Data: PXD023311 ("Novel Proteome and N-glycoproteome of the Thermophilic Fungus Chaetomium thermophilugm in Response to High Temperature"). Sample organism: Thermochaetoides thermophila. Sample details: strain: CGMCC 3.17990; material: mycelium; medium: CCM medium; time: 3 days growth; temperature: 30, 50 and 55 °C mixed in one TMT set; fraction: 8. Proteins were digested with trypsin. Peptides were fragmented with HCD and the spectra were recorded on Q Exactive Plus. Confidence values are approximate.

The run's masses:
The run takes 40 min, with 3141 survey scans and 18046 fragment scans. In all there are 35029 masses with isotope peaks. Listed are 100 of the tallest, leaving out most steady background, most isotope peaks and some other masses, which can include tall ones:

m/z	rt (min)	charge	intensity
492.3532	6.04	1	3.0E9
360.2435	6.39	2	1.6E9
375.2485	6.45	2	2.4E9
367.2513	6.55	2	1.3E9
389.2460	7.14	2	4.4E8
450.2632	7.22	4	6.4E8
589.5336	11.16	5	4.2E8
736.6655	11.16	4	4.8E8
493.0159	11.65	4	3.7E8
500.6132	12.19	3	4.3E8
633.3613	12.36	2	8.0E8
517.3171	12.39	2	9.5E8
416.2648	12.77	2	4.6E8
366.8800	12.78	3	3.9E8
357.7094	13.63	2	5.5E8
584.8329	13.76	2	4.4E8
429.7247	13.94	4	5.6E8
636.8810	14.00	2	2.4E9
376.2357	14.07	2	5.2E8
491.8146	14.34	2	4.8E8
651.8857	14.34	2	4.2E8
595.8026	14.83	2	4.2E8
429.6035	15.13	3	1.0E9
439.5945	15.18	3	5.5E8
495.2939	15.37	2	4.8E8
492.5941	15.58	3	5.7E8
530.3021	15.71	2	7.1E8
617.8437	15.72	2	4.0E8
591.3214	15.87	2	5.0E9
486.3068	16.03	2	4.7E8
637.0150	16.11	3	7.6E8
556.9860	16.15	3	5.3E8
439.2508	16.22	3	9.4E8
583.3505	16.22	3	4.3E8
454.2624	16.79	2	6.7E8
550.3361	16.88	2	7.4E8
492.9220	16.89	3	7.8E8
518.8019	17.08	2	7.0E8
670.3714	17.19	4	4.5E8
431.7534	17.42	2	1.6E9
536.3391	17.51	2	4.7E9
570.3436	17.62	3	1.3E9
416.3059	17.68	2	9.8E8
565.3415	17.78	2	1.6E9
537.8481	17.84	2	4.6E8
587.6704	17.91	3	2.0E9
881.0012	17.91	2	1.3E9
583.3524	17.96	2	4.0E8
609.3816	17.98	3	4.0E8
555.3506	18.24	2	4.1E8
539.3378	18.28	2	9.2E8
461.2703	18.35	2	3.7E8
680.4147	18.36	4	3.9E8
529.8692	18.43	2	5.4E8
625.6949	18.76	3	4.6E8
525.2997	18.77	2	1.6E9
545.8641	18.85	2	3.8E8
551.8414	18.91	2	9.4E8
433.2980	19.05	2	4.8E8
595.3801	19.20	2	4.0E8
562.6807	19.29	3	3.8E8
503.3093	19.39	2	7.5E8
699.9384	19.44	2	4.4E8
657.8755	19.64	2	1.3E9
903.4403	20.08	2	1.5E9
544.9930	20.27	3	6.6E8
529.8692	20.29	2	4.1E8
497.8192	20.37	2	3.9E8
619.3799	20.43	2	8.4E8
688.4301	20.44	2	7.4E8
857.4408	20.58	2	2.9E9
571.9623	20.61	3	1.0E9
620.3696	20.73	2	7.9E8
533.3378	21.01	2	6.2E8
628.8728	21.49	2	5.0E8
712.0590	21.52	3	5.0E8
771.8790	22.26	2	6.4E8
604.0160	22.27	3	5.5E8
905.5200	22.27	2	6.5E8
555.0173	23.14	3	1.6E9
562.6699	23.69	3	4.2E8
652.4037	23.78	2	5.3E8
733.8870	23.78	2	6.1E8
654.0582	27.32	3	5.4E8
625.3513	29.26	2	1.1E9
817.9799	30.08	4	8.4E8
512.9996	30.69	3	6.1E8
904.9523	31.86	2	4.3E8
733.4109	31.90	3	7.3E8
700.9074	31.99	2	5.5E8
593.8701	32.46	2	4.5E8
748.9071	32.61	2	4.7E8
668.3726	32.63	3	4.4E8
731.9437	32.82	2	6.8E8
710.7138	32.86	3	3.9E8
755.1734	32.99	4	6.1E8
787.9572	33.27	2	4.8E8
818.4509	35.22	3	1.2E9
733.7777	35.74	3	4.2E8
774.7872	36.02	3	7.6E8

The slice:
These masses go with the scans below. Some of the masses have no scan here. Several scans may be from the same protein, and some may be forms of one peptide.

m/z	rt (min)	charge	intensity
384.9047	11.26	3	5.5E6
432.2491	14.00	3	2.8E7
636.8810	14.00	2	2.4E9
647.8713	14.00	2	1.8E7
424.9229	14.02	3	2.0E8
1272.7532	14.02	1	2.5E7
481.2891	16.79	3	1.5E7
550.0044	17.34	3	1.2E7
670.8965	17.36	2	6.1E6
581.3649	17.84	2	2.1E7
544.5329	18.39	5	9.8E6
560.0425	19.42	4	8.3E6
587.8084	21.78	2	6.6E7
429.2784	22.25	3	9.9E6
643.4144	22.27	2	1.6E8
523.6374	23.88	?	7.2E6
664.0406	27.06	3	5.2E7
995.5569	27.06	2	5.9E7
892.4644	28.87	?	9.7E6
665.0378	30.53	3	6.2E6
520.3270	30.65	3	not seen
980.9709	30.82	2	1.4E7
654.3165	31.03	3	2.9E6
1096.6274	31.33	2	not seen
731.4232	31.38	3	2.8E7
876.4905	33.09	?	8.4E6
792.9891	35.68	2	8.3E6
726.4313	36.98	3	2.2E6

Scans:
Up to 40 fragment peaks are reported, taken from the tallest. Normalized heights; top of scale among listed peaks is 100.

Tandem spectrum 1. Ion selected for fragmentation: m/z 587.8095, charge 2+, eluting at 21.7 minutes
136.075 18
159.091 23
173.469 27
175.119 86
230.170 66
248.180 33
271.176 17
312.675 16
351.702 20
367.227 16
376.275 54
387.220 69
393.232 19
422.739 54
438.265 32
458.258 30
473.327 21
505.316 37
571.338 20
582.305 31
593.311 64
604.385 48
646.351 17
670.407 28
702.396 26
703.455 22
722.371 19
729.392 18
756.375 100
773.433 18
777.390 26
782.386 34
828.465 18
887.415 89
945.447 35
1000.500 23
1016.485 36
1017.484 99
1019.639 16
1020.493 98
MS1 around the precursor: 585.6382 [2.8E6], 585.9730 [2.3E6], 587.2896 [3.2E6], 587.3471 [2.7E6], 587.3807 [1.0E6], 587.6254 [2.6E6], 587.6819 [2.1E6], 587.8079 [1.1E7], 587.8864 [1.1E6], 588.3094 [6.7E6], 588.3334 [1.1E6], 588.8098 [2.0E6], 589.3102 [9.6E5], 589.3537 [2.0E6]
Proposed peptides: {"[+229.1629]-YAEYMLR": "98%"}
Source protein: Glyceraldehyde-3-phosphate dehydrogenase (CTHT_0004880, G0RXZ8, Chaetomium thermophilum)
Assignments: [(136.075, "imm. Y"), (175.119, "y1"), (230.170, "tag ion"), (271.176, "y2-NH3"), (393.232, "b1"), (582.305, "y4"), (593.311, "b3"), (756.375, "b4"), (782.386, "y6"), (887.415, "b5"), (1000.500, "b6")]

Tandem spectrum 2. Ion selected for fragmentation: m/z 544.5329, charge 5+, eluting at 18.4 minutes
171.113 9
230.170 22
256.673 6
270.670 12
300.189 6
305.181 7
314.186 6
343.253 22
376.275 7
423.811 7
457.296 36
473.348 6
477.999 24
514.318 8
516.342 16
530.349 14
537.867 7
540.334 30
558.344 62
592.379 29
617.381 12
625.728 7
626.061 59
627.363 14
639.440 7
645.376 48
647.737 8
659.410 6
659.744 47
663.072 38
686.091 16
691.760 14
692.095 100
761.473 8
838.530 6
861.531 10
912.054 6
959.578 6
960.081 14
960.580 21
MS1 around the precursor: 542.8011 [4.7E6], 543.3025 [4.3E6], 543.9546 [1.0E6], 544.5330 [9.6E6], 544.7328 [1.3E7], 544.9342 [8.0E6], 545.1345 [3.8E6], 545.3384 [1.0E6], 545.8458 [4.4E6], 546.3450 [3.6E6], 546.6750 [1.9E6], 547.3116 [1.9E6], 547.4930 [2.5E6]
Proposed peptides: unknown

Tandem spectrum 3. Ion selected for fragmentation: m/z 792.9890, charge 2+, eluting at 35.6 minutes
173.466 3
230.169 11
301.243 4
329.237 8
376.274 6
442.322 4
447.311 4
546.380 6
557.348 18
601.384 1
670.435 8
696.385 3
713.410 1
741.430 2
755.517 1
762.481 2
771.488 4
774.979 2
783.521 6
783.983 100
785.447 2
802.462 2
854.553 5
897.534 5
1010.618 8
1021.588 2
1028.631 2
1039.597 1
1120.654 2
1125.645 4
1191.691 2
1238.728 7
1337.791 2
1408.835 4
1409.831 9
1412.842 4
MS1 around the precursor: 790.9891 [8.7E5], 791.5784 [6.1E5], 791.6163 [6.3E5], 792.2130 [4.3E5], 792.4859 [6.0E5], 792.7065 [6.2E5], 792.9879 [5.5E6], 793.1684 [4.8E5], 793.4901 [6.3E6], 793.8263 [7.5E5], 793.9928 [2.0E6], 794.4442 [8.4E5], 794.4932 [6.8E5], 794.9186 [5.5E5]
Proposed peptides: {"[+229.1629]-VIFVSFSTVK[+229.1629]": "35%", "[+229.1629]-QEGPVTVVVAK[+229.1629]": "15%"}
Another sequence also explains some of the peaks.
Source protein: Elongator complex protein 5 (CTHT_0028270, G0S7I6, Chaetomium thermophilum), if the peptide is right
Assignments (first sequence): [(230.169, "tag ion"), (301.243, "a1"), (329.237, "b1"), (376.274, "y1"), (442.322, "b2"), (783.983, "precursor-H2O(2+)"), (897.534, "y6"), (1125.645, "y8-H2O"), (1191.691, "b9-H2O"), (1238.728, "y9-H2O")]

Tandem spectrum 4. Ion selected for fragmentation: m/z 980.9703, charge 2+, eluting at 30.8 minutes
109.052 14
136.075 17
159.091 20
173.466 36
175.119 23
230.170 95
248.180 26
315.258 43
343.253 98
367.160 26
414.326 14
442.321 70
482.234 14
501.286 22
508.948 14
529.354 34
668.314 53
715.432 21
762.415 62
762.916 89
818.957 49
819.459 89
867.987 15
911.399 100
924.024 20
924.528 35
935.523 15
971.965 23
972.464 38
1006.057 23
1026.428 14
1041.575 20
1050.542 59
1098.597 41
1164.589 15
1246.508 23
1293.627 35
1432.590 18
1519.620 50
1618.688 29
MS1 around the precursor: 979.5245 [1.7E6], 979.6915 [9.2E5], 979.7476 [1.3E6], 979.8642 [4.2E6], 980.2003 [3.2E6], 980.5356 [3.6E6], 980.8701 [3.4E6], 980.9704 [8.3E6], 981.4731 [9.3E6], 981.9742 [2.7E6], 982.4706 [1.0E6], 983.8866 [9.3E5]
Proposed peptides: no confident match

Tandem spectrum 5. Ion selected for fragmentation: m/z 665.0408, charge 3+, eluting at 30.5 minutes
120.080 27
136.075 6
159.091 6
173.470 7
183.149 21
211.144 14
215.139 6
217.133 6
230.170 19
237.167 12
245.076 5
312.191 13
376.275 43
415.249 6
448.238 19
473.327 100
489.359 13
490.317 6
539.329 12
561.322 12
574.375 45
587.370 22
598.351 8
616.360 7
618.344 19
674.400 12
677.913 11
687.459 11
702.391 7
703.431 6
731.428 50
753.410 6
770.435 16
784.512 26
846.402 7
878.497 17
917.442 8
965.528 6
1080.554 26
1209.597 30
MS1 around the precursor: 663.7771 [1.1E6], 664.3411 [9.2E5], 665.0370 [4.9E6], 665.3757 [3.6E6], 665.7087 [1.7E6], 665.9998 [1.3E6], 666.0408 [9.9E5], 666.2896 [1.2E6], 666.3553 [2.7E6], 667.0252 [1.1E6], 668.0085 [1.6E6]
Proposed peptides: {"[+229.1629]-W[+31.9898]IGLFSDEPITPK[+229.1629]": "90%"}
Source protein: Saccharopine dehydrogenase [NADP(+), L-glutamate-forming] (CTHT_0065790, G0SGC1, Chaetomium thermophilum)
Assignments: [(120.080, "imm. F"), (159.091, "imm. W"), (183.149, "internal PI-CO"), (211.144, "internal PI"), (215.139, "internal IT"), (230.170, "tag ion"), (237.167, "y2(2+)"), (245.076, "internal DE"), (312.191, "internal PIT"), (376.275, "y1"), (448.238, "b1"), (473.327, "y2"), (561.322, "b2"), (574.375, "y3"), (618.344, "b3"), (687.459, "y4"), (703.431, "a4"), (731.428, "b4"), (784.512, "y5"), (878.497, "b5"), (965.528, "b6"), (1080.554, "b7"), (1209.597, "b8")]

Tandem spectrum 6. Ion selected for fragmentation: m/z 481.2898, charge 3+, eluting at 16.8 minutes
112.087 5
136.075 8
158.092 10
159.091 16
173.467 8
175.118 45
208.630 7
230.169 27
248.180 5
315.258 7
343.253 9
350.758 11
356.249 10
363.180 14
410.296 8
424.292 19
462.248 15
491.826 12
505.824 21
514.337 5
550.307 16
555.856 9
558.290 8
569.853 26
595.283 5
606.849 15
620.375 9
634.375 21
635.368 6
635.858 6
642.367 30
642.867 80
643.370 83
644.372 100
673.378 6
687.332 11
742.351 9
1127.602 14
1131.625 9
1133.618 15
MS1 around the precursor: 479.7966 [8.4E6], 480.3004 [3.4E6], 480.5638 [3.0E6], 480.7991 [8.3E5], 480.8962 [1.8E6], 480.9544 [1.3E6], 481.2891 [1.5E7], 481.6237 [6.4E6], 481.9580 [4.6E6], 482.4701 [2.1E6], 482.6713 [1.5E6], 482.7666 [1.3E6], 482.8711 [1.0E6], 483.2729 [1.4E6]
Proposed peptides: {"[+229.1629]-IK[+229.1629]FYQER": "99%"}
Source protein: Glyceraldehyde-3-phosphate dehydrogenase (CTHT_0004880, G0RXZ8, Chaetomium thermophilum)
Assignments: [(112.087, "imm. R-NH3"), (136.075, "imm. Y"), (158.092, "y1-NH3"), (175.118, "y1"), (230.169, "tag ion"), (315.258, "a1"), (343.253, "b1"), (350.758, "b2(2+)"), (424.292, "b3(2+)"), (505.824, "b4(2+)"), (550.307, "y6(2+)"), (569.853, "b5(2+)"), (595.283, "y4"), (634.375, "b6(2+)"), (742.351, "y5")]

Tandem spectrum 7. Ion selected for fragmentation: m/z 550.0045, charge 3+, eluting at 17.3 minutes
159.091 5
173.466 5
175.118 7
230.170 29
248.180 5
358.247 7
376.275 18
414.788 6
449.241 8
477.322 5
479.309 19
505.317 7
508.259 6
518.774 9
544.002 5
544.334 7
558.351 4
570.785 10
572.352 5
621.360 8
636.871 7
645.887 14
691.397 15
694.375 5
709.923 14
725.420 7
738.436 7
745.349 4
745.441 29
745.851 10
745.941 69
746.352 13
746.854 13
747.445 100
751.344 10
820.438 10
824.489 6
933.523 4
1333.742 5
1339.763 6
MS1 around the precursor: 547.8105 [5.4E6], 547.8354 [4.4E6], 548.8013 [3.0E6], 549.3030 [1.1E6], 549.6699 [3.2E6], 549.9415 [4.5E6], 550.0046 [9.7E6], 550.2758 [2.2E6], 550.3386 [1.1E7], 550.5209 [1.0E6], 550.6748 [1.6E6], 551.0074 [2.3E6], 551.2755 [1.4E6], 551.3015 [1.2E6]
Proposed peptides: {"[+229.1629]-QK[+229.1629]IEWEK[+229.1629]": "99%"}
Source protein: F-actin-capping protein subunit alpha (CTHT_0041430, P9WF01, Chaetomium thermophilum)
Assignments: [(159.091, "imm. W"), (230.170, "tag ion"), (358.247, "b2(2+)"), (376.275, "y1"), (414.788, "b3(2+)"), (479.309, "b4(2+)"), (505.317, "y2"), (544.002, "precursor-H2O(3+)"), (544.334, "precursor-NH3(3+)"), (572.352, "b5(2+)"), (636.871, "b6(2+)"), (645.887, "y6(2+)"), (691.397, "y3"), (820.438, "y4"), (933.523, "y5")]

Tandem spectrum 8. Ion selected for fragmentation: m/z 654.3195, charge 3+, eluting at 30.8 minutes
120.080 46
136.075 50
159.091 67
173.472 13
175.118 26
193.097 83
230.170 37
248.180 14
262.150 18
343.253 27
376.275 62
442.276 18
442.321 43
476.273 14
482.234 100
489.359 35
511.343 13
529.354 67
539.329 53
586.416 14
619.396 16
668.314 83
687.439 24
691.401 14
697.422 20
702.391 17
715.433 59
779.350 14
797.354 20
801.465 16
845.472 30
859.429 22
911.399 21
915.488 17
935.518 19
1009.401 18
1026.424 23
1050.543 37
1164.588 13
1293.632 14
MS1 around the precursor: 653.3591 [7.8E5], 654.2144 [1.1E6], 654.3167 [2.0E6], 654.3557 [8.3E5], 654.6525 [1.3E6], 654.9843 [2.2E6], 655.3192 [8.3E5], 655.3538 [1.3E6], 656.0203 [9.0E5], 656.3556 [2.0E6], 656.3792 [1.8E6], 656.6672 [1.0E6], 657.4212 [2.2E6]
Proposed peptides: unknown

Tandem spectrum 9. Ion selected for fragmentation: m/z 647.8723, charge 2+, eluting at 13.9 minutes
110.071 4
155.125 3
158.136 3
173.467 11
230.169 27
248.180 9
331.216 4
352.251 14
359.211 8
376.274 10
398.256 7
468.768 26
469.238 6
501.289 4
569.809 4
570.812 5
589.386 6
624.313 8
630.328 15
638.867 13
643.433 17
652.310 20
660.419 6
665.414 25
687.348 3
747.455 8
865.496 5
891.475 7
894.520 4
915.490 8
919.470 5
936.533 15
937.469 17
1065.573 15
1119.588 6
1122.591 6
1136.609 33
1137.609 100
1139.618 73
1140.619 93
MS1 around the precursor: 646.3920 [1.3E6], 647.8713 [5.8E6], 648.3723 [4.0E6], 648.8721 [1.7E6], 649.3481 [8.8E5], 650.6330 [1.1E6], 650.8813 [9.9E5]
Proposed peptides: {"[+229.1629]-EAAEGPLK[+229.1629] with a sodium ion in place of a proton (+21.982 Da); the site is not settled": "90%"}
Source protein: Glyceraldehyde-3-phosphate dehydrogenase (CTHT_0004880, G0RXZ8, Chaetomium thermophilum)
Assignments: [(230.169, "tag ion"), (331.216, "a1"), (359.211, "b1"), (376.274, "y1"), (468.768, "y7(2+)"), (501.289, "b3"), (624.313, "a4"), (638.867, "precursor-H2O(2+)"), (643.433, "y4"), (652.310, "b4"), (865.496, "y6"), (891.475, "a7"), (919.470, "b7"), (936.533, "y7")]

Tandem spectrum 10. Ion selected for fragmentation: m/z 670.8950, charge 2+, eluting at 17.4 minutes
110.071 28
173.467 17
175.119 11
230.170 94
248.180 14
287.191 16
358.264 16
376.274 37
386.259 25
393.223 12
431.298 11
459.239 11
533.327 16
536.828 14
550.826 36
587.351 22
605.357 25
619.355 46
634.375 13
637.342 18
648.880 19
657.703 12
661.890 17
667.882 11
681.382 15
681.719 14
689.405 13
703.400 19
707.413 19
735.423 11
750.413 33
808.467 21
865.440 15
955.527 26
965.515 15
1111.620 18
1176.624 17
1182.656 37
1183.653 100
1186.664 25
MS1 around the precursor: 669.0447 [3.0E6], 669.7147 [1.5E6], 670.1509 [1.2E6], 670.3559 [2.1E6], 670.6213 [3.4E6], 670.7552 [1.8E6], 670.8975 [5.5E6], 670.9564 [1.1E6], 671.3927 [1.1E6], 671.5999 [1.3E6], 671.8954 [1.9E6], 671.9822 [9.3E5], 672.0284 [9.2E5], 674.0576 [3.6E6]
Proposed peptides: {"[+229.1629]-GVFTTTEK[+229.1629]": "99%"}
Source protein: Glyceraldehyde-3-phosphate dehydrogenase (CTHT_0004880, G0RXZ8, Chaetomium thermophilum)
Assignments: [(230.170, "tag ion"), (287.191, "b1"), (358.264, "a2"), (376.274, "y1"), (386.259, "b2"), (533.327, "b3"), (634.375, "b4"), (661.890, "precursor-H2O(2+)"), (689.405, "y4-H2O"), (707.413, "y4"), (735.423, "b5"), (808.467, "y5"), (955.527, "y6"), (965.515, "b7")]

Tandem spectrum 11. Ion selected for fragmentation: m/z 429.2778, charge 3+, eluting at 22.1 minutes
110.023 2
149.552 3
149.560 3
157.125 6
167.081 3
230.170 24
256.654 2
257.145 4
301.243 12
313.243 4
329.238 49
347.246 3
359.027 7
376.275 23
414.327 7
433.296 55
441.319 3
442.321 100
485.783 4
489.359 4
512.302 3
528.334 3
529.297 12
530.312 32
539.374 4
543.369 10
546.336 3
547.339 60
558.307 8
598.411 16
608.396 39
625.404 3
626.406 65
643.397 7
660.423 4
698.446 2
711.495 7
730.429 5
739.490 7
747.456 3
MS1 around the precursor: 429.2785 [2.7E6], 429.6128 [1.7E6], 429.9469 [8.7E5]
Proposed peptides: {"[+229.1629]-VIPSLNGK[+229.1629]": "99%"}
Source protein: Glyceraldehyde-3-phosphate dehydrogenase (CTHT_0004880, G0RXZ8, Chaetomium thermophilum)
Assignments: [(230.170, "tag ion"), (301.243, "a1"), (329.238, "b1"), (376.275, "y1"), (414.327, "a2"), (433.296, "y2"), (442.321, "b2"), (530.312, "y3-NH3"), (539.374, "b3"), (547.339, "y3"), (598.411, "a4"), (608.396, "b4-H2O"), (626.406, "b4"), (643.397, "y4-NH3"), (660.423, "y4"), (711.495, "a5"), (730.429, "y5-NH3"), (739.490, "b5"), (747.456, "y5")]

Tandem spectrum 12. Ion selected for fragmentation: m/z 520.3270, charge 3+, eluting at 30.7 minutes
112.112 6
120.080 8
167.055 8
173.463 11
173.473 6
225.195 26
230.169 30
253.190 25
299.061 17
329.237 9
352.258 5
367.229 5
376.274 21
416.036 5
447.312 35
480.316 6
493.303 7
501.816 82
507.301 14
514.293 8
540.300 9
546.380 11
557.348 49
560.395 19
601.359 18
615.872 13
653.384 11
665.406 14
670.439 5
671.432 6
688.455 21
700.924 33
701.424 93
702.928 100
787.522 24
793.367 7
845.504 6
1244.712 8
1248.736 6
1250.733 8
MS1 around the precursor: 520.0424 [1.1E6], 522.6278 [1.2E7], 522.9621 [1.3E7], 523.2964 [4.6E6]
Proposed peptides: none found

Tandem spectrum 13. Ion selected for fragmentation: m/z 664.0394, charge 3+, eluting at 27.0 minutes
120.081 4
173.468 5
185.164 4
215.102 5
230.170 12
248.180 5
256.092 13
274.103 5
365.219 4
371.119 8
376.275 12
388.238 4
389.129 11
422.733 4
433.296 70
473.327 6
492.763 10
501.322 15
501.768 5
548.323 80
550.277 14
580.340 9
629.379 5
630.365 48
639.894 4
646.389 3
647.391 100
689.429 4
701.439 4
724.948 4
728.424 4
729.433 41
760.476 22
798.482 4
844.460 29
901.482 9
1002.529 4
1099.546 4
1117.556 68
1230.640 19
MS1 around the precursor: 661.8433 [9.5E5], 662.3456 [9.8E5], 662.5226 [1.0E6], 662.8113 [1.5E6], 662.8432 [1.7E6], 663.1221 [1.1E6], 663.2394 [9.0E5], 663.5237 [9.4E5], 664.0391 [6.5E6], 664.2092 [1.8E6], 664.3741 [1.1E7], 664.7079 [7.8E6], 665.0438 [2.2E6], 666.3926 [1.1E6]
Proposed peptides: {"[+229.1629]-GTIEVDGTDLIVN[+0.9840]GK[+229.1629]": "99%"}
Source protein: Glyceraldehyde-3-phosphate dehydrogenase (CTHT_0004880, G0RXZ8, Chaetomium thermophilum)
Assignments: [(215.102, "internal VD"), (230.170, "tag ion"), (256.092, "internal DGT-H2O"), (274.103, "internal DGT"), (376.275, "y1"), (388.238, "b2"), (389.129, "internal DGTD"), (433.296, "y2"), (473.327, "a3"), (501.322, "b3"), (548.323, "y3"), (629.379, "y4-H2O"), (630.365, "b4"), (647.391, "y4"), (701.439, "a5"), (729.433, "b5"), (760.476, "y5"), (844.460, "b6"), (901.482, "b7"), (1002.529, "b8"), (1099.546, "b9-H2O"), (1117.556, "b9"), (1230.640, "b10")]

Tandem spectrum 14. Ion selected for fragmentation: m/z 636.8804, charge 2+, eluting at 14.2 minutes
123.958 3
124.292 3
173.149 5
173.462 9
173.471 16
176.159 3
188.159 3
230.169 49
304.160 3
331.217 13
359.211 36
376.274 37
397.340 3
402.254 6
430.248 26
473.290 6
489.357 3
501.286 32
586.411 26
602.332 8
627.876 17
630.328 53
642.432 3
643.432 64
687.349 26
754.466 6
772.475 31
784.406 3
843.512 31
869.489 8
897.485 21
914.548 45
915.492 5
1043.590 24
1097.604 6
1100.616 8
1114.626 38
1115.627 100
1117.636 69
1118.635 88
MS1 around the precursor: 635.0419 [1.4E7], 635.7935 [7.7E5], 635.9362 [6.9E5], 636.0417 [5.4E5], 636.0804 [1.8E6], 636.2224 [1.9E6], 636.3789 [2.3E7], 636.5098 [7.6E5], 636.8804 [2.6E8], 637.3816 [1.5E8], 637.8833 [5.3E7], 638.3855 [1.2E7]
Relative to scan 9, the neutral mass is about 21.98 Da lighter. Recurring here: that scan's b1, b3, y1 and y4. Moved by the same mass: scan 9's b4 to 630.328, b7 to 897.485, y6 to 843.512, y7 to 914.548.
Proposed peptides: {"[+229.1629]-EAAEGPLK[+229.1629]": "99%"}
Source protein: Glyceraldehyde-3-phosphate dehydrogenase (CTHT_0004880, G0RXZ8, Chaetomium thermophilum)
Assignments: [(230.169, "tag ion"), (331.217, "a1"), (359.211, "b1"), (376.274, "y1"), (402.254, "a2"), (430.248, "b2"), (473.290, "a3"), (489.357, "y2"), (501.286, "b3"), (586.411, "y3"), (602.332, "a4"), (627.876, "precursor-H2O(2+)"), (630.328, "b4"), (643.432, "y4"), (687.349, "b5"), (754.466, "y5-H2O"), (772.475, "y5"), (784.406, "b6"), (843.512, "y6"), (869.489, "a7"), (897.485, "b7"), (914.548, "y7")]

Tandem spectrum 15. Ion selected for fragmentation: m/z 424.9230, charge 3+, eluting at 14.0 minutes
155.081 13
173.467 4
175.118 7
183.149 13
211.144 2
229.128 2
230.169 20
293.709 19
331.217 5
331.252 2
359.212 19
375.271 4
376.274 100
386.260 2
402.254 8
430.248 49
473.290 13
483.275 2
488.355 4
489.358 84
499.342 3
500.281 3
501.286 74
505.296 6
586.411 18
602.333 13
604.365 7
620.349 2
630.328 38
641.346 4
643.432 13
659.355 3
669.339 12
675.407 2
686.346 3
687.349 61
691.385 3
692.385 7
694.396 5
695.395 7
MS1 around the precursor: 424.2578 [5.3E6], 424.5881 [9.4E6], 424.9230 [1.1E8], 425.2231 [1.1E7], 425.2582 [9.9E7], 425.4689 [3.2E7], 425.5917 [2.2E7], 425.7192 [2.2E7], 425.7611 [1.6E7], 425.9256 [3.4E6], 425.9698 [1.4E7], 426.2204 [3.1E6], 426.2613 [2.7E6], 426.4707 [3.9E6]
The same neutral mass as scan 14, in a different charge state and at about the same time. Shared peaks include scan 14's b2, b3, b4, b5, y1, y2, y3 and y4.
Proposed peptides: {"[+229.1629]-EAAEGPLK[+229.1629]": "99%"}
Source protein: Glyceraldehyde-3-phosphate dehydrogenase (CTHT_0004880, G0RXZ8, Chaetomium thermophilum)
Assignments: [(155.081, "internal GP"), (183.149, "internal PL-CO"), (211.144, "internal PL"), (230.169, "tag ion"), (293.709, "y3(2+)"), (331.217, "a1"), (359.212, "b1"), (376.274, "y1"), (402.254, "a2"), (430.248, "b2"), (473.290, "a3"), (483.275, "b3-H2O"), (489.358, "y2"), (501.286, "b3"), (586.411, "y3"), (602.333, "a4"), (630.328, "b4"), (643.432, "y4"), (659.355, "a5"), (669.339, "b5-H2O"), (687.349, "b5")]

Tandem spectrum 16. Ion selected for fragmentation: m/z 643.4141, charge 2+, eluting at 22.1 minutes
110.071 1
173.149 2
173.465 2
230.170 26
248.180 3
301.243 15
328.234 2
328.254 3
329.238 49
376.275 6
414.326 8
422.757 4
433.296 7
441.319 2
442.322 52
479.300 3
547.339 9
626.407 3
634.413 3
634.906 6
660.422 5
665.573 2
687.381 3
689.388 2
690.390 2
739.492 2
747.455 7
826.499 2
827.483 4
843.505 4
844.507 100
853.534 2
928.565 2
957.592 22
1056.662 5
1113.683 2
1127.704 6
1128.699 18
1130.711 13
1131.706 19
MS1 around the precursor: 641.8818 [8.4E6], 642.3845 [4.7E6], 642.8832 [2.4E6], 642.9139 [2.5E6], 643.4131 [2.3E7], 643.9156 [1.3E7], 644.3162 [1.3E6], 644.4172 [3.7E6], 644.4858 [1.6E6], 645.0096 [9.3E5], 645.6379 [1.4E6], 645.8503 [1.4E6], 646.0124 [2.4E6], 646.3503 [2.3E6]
Same neutral mass as scan 11, at another charge and at about the same time. Shared peaks include scan 11's b2, b4, b5, y1, y2, y3, y4 and y5.
Proposed peptides: {"[+229.1629]-VIPSLNGK[+229.1629]": "99%"}
Source protein: Glyceraldehyde-3-phosphate dehydrogenase (CTHT_0004880, G0RXZ8, Chaetomium thermophilum)
Assignments: [(230.170, "tag ion"), (301.243, "a1"), (329.238, "b1"), (376.275, "y1"), (414.326, "a2"), (422.757, "y6(2+)"), (433.296, "y2"), (442.322, "b2"), (479.300, "y7(2+)"), (547.339, "y3"), (626.407, "b4"), (634.413, "precursor-H2O(2+)"), (634.906, "precursor-NH3(2+)"), (660.422, "y4"), (739.492, "b5"), (747.455, "y5"), (826.499, "y6-H2O"), (827.483, "y6-NH3"), (844.507, "y6"), (853.534, "b6"), (957.592, "y7")]

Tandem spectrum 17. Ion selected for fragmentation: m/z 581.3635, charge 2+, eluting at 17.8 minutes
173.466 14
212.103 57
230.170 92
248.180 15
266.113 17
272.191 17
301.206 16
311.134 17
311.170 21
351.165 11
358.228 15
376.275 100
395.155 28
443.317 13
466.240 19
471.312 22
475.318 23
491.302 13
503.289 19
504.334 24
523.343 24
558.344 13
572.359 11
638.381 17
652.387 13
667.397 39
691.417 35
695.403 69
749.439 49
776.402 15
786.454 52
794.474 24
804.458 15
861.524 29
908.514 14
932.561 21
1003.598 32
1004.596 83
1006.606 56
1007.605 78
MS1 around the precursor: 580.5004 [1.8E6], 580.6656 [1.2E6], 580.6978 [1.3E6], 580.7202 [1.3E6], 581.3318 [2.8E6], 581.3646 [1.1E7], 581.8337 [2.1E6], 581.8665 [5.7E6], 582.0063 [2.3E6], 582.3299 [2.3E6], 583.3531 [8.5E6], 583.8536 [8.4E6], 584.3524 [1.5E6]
Proposed peptides: {"[+229.1629]-AGISLN[+0.9840]K[+229.1629]": "99%"}
Source protein: Glyceraldehyde-3-phosphate dehydrogenase (CTHT_0004880, G0RXZ8, Chaetomium thermophilum)
Assignments: [(230.170, "tag ion"), (301.206, "b1"), (358.228, "b2"), (376.275, "y1"), (443.317, "a3"), (471.312, "b3"), (491.302, "y2"), (558.344, "b4"), (572.359, "precursor-H2O(2+)"), (691.417, "y4"), (786.454, "b6"), (861.524, "y6")]

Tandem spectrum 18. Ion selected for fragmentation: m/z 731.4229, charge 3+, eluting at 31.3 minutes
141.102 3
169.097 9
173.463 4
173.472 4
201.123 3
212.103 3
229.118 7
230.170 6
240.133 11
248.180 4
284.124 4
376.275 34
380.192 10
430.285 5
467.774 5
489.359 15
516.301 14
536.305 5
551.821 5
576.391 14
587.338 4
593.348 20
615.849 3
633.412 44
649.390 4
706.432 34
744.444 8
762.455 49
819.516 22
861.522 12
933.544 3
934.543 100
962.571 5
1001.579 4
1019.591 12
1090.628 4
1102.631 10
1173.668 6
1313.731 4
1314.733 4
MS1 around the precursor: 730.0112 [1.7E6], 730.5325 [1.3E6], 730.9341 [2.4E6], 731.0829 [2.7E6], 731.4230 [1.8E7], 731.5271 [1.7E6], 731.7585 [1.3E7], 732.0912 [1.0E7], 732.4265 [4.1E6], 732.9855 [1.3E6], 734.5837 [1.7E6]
Proposed peptides: {"[+229.1629]-SLYILDPAAGTVEGSIK[+229.1629]": "99%"}
Source protein: F-actin-capping protein subunit alpha (CTHT_0041430, P9WF01, Chaetomium thermophilum)
Assignments: [(141.102, "internal PA-CO"), (169.097, "internal PA"), (201.123, "internal TV"), (229.118, "internal LD"), (230.170, "tag ion"), (240.133, "internal PAA"), (284.124, "internal DPA"), (376.275, "y1"), (430.285, "b2"), (489.359, "y2"), (576.391, "y3"), (593.348, "b3"), (633.412, "y4"), (706.432, "b4"), (744.444, "y5-H2O"), (762.455, "y5"), (819.516, "b5"), (861.522, "y6"), (934.543, "b6"), (962.571, "y7"), (1001.579, "y8-H2O"), (1019.591, "y8"), (1090.628, "y9"), (1102.631, "b8"), (1173.668, "b9"), (1313.731, "b11-H2O"), (1314.733, "b11-H2O M+1")]

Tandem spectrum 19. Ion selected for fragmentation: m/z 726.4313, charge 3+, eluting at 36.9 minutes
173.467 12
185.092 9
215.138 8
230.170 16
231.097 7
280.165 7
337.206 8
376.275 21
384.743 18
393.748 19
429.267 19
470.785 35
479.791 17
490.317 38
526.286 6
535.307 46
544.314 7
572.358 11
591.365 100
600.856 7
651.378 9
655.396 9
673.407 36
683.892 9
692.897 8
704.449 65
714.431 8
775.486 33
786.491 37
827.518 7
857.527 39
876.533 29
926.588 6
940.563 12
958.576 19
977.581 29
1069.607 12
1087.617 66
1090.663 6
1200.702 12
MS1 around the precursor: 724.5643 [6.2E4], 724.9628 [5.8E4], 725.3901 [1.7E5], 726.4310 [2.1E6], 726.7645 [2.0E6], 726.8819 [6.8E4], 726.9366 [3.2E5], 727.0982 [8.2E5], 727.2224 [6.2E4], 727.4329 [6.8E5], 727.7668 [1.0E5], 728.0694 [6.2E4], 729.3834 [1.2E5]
Proposed peptides: {"[+229.1629]-TLQTIATEITTAITNK[+229.1629]": "99%"}
Source protein: Elongator complex protein 5 (CTHT_0028270, G0S7I6, Chaetomium thermophilum)
Assignments: [(215.138, "internal TI"), (230.170, "tag ion"), (231.097, "internal TE"), (376.275, "y1"), (490.317, "y2"), (572.358, "b3"), (591.365, "y3"), (655.396, "b4-H2O"), (673.407, "b4"), (704.449, "y4"), (775.486, "y5"), (786.491, "b5"), (857.527, "b6"), (876.533, "y6"), (940.563, "b7-H2O"), (958.576, "b7"), (977.581, "y7"), (1069.607, "b8-H2O"), (1087.617, "b8"), (1090.663, "y8"), (1200.702, "b9")]

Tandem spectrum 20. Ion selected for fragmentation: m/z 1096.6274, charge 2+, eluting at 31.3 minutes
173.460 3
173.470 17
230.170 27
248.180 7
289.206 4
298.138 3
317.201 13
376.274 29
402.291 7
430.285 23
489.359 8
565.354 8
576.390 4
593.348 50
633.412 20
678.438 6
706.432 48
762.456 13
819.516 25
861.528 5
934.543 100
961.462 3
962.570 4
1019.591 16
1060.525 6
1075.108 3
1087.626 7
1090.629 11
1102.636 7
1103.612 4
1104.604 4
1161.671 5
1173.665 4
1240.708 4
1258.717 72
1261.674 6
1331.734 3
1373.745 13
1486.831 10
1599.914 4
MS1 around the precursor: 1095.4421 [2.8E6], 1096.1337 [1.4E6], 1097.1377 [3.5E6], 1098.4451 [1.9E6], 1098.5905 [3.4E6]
The same neutral mass as scan 18, at another charge and at about the same time. Shared peaks include that scan's y2, y3, y4, y5, y6, y7, y8 and y9.
Proposed peptides: {"[+229.1629]-SLYILDPAAGTVEGSIK[+229.1629]": "99%"}
Source protein: F-actin-capping protein subunit alpha (CTHT_0041430, P9WF01, Chaetomium thermophilum)
Assignments: [(230.170, "tag ion"), (289.206, "a1"), (317.201, "b1"), (376.274, "y1"), (402.291, "a2"), (430.285, "b2"), (489.359, "y2"), (565.354, "a3"), (576.390, "y3"), (593.348, "b3"), (633.412, "y4"), (678.438, "a4"), (706.432, "b4"), (762.456, "y5"), (819.516, "b5"), (861.528, "y6"), (934.543, "b6"), (962.570, "y7"), (1019.591, "y8"), (1087.626, "precursor-H2O(2+)"), (1090.629, "y9"), (1102.636, "b8"), (1161.671, "y10"), (1173.665, "b9"), (1240.708, "y11-H2O"), (1258.717, "y11"), (1331.734, "b11"), (1373.745, "y12"), (1486.831, "y13"), (1599.914, "y14")]

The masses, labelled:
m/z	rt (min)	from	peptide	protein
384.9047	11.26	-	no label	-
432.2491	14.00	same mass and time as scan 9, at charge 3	[+229.1629]-EAAEGPLK[+229.1629] with a sodium ion in place of a proton (+21.982 Da) (unlocalised)	Glyceraldehyde-3-phosphate dehydrogenase (G0RXZ8)
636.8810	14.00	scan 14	[+229.1629]-EAAEGPLK[+229.1629]	Glyceraldehyde-3-phosphate dehydrogenase (G0RXZ8)
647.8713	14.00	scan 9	[+229.1629]-EAAEGPLK[+229.1629] with a sodium ion in place of a proton (+21.982 Da) (unlocalised)	Glyceraldehyde-3-phosphate dehydrogenase (G0RXZ8)
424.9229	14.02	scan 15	[+229.1629]-EAAEGPLK[+229.1629]	Glyceraldehyde-3-phosphate dehydrogenase (G0RXZ8)
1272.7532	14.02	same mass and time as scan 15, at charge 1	[+229.1629]-EAAEGPLK[+229.1629]	Glyceraldehyde-3-phosphate dehydrogenase (G0RXZ8)
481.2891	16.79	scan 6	[+229.1629]-IK[+229.1629]FYQER	Glyceraldehyde-3-phosphate dehydrogenase (G0RXZ8)
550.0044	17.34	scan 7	[+229.1629]-QK[+229.1629]IEWEK[+229.1629]	CTHT_0041430
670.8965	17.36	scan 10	[+229.1629]-GVFTTTEK[+229.1629]	Glyceraldehyde-3-phosphate dehydrogenase (G0RXZ8)
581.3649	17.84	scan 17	[+229.1629]-AGISLN[+0.9840]K[+229.1629]	Glyceraldehyde-3-phosphate dehydrogenase (G0RXZ8)
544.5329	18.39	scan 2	no label	-
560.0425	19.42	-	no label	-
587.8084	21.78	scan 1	[+229.1629]-YAEYMLR	Glyceraldehyde-3-phosphate dehydrogenase (G0RXZ8)
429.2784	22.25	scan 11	[+229.1629]-VIPSLNGK[+229.1629]	Glyceraldehyde-3-phosphate dehydrogenase (G0RXZ8)
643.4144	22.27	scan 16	[+229.1629]-VIPSLNGK[+229.1629]	Glyceraldehyde-3-phosphate dehydrogenase (G0RXZ8)
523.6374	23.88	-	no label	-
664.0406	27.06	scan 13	[+229.1629]-GTIEVDGTDLIVN[+0.9840]GK[+229.1629]	Glyceraldehyde-3-phosphate dehydrogenase (G0RXZ8)
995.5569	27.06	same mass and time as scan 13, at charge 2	[+229.1629]-GTIEVDGTDLIVN[+0.9840]GK[+229.1629]	Glyceraldehyde-3-phosphate dehydrogenase (G0RXZ8)
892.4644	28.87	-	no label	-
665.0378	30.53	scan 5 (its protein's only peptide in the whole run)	[+229.1629]-W[+31.9898]IGLFSDEPITPK[+229.1629]	Saccharopine dehydrogenase [NADP(+), L-glutamate-forming] (G0SGC1) (rests on one peptide)
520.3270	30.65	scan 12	no label	-
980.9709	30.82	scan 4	no label	-
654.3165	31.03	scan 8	no label	-
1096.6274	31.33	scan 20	[+229.1629]-SLYILDPAAGTVEGSIK[+229.1629]	CTHT_0041430
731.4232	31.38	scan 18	[+229.1629]-SLYILDPAAGTVEGSIK[+229.1629]	CTHT_0041430
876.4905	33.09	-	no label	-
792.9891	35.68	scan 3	[+229.1629]-VIFVSFSTVK[+229.1629] (only a guess)	Elongator complex protein 5 (G0S7I6), if the peptide is right
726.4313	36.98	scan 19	[+229.1629]-TLQTIATEITTAITNK[+229.1629]	Elongator complex protein 5 (G0S7I6)

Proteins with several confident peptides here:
- Scans 1, 6, 9, 10, 11, 13, 14, 15, 16 and 17: 7 peptides of Glyceraldehyde-3-phosphate dehydrogenase (CTHT_0004880, G0RXZ8, Chaetomium thermophilum). These scans cover residues 41-47, 57-71, 73-79, 99-106, 219-226, 263-270 and 298-304 of its 338 residues.
- Scans 7, 18 and 20: 2 peptides of F-actin-capping protein subunit alpha (CTHT_0041430, P9WF01, Chaetomium thermophilum). These scans cover residues 166-182 and 251-257 of its 274 residues.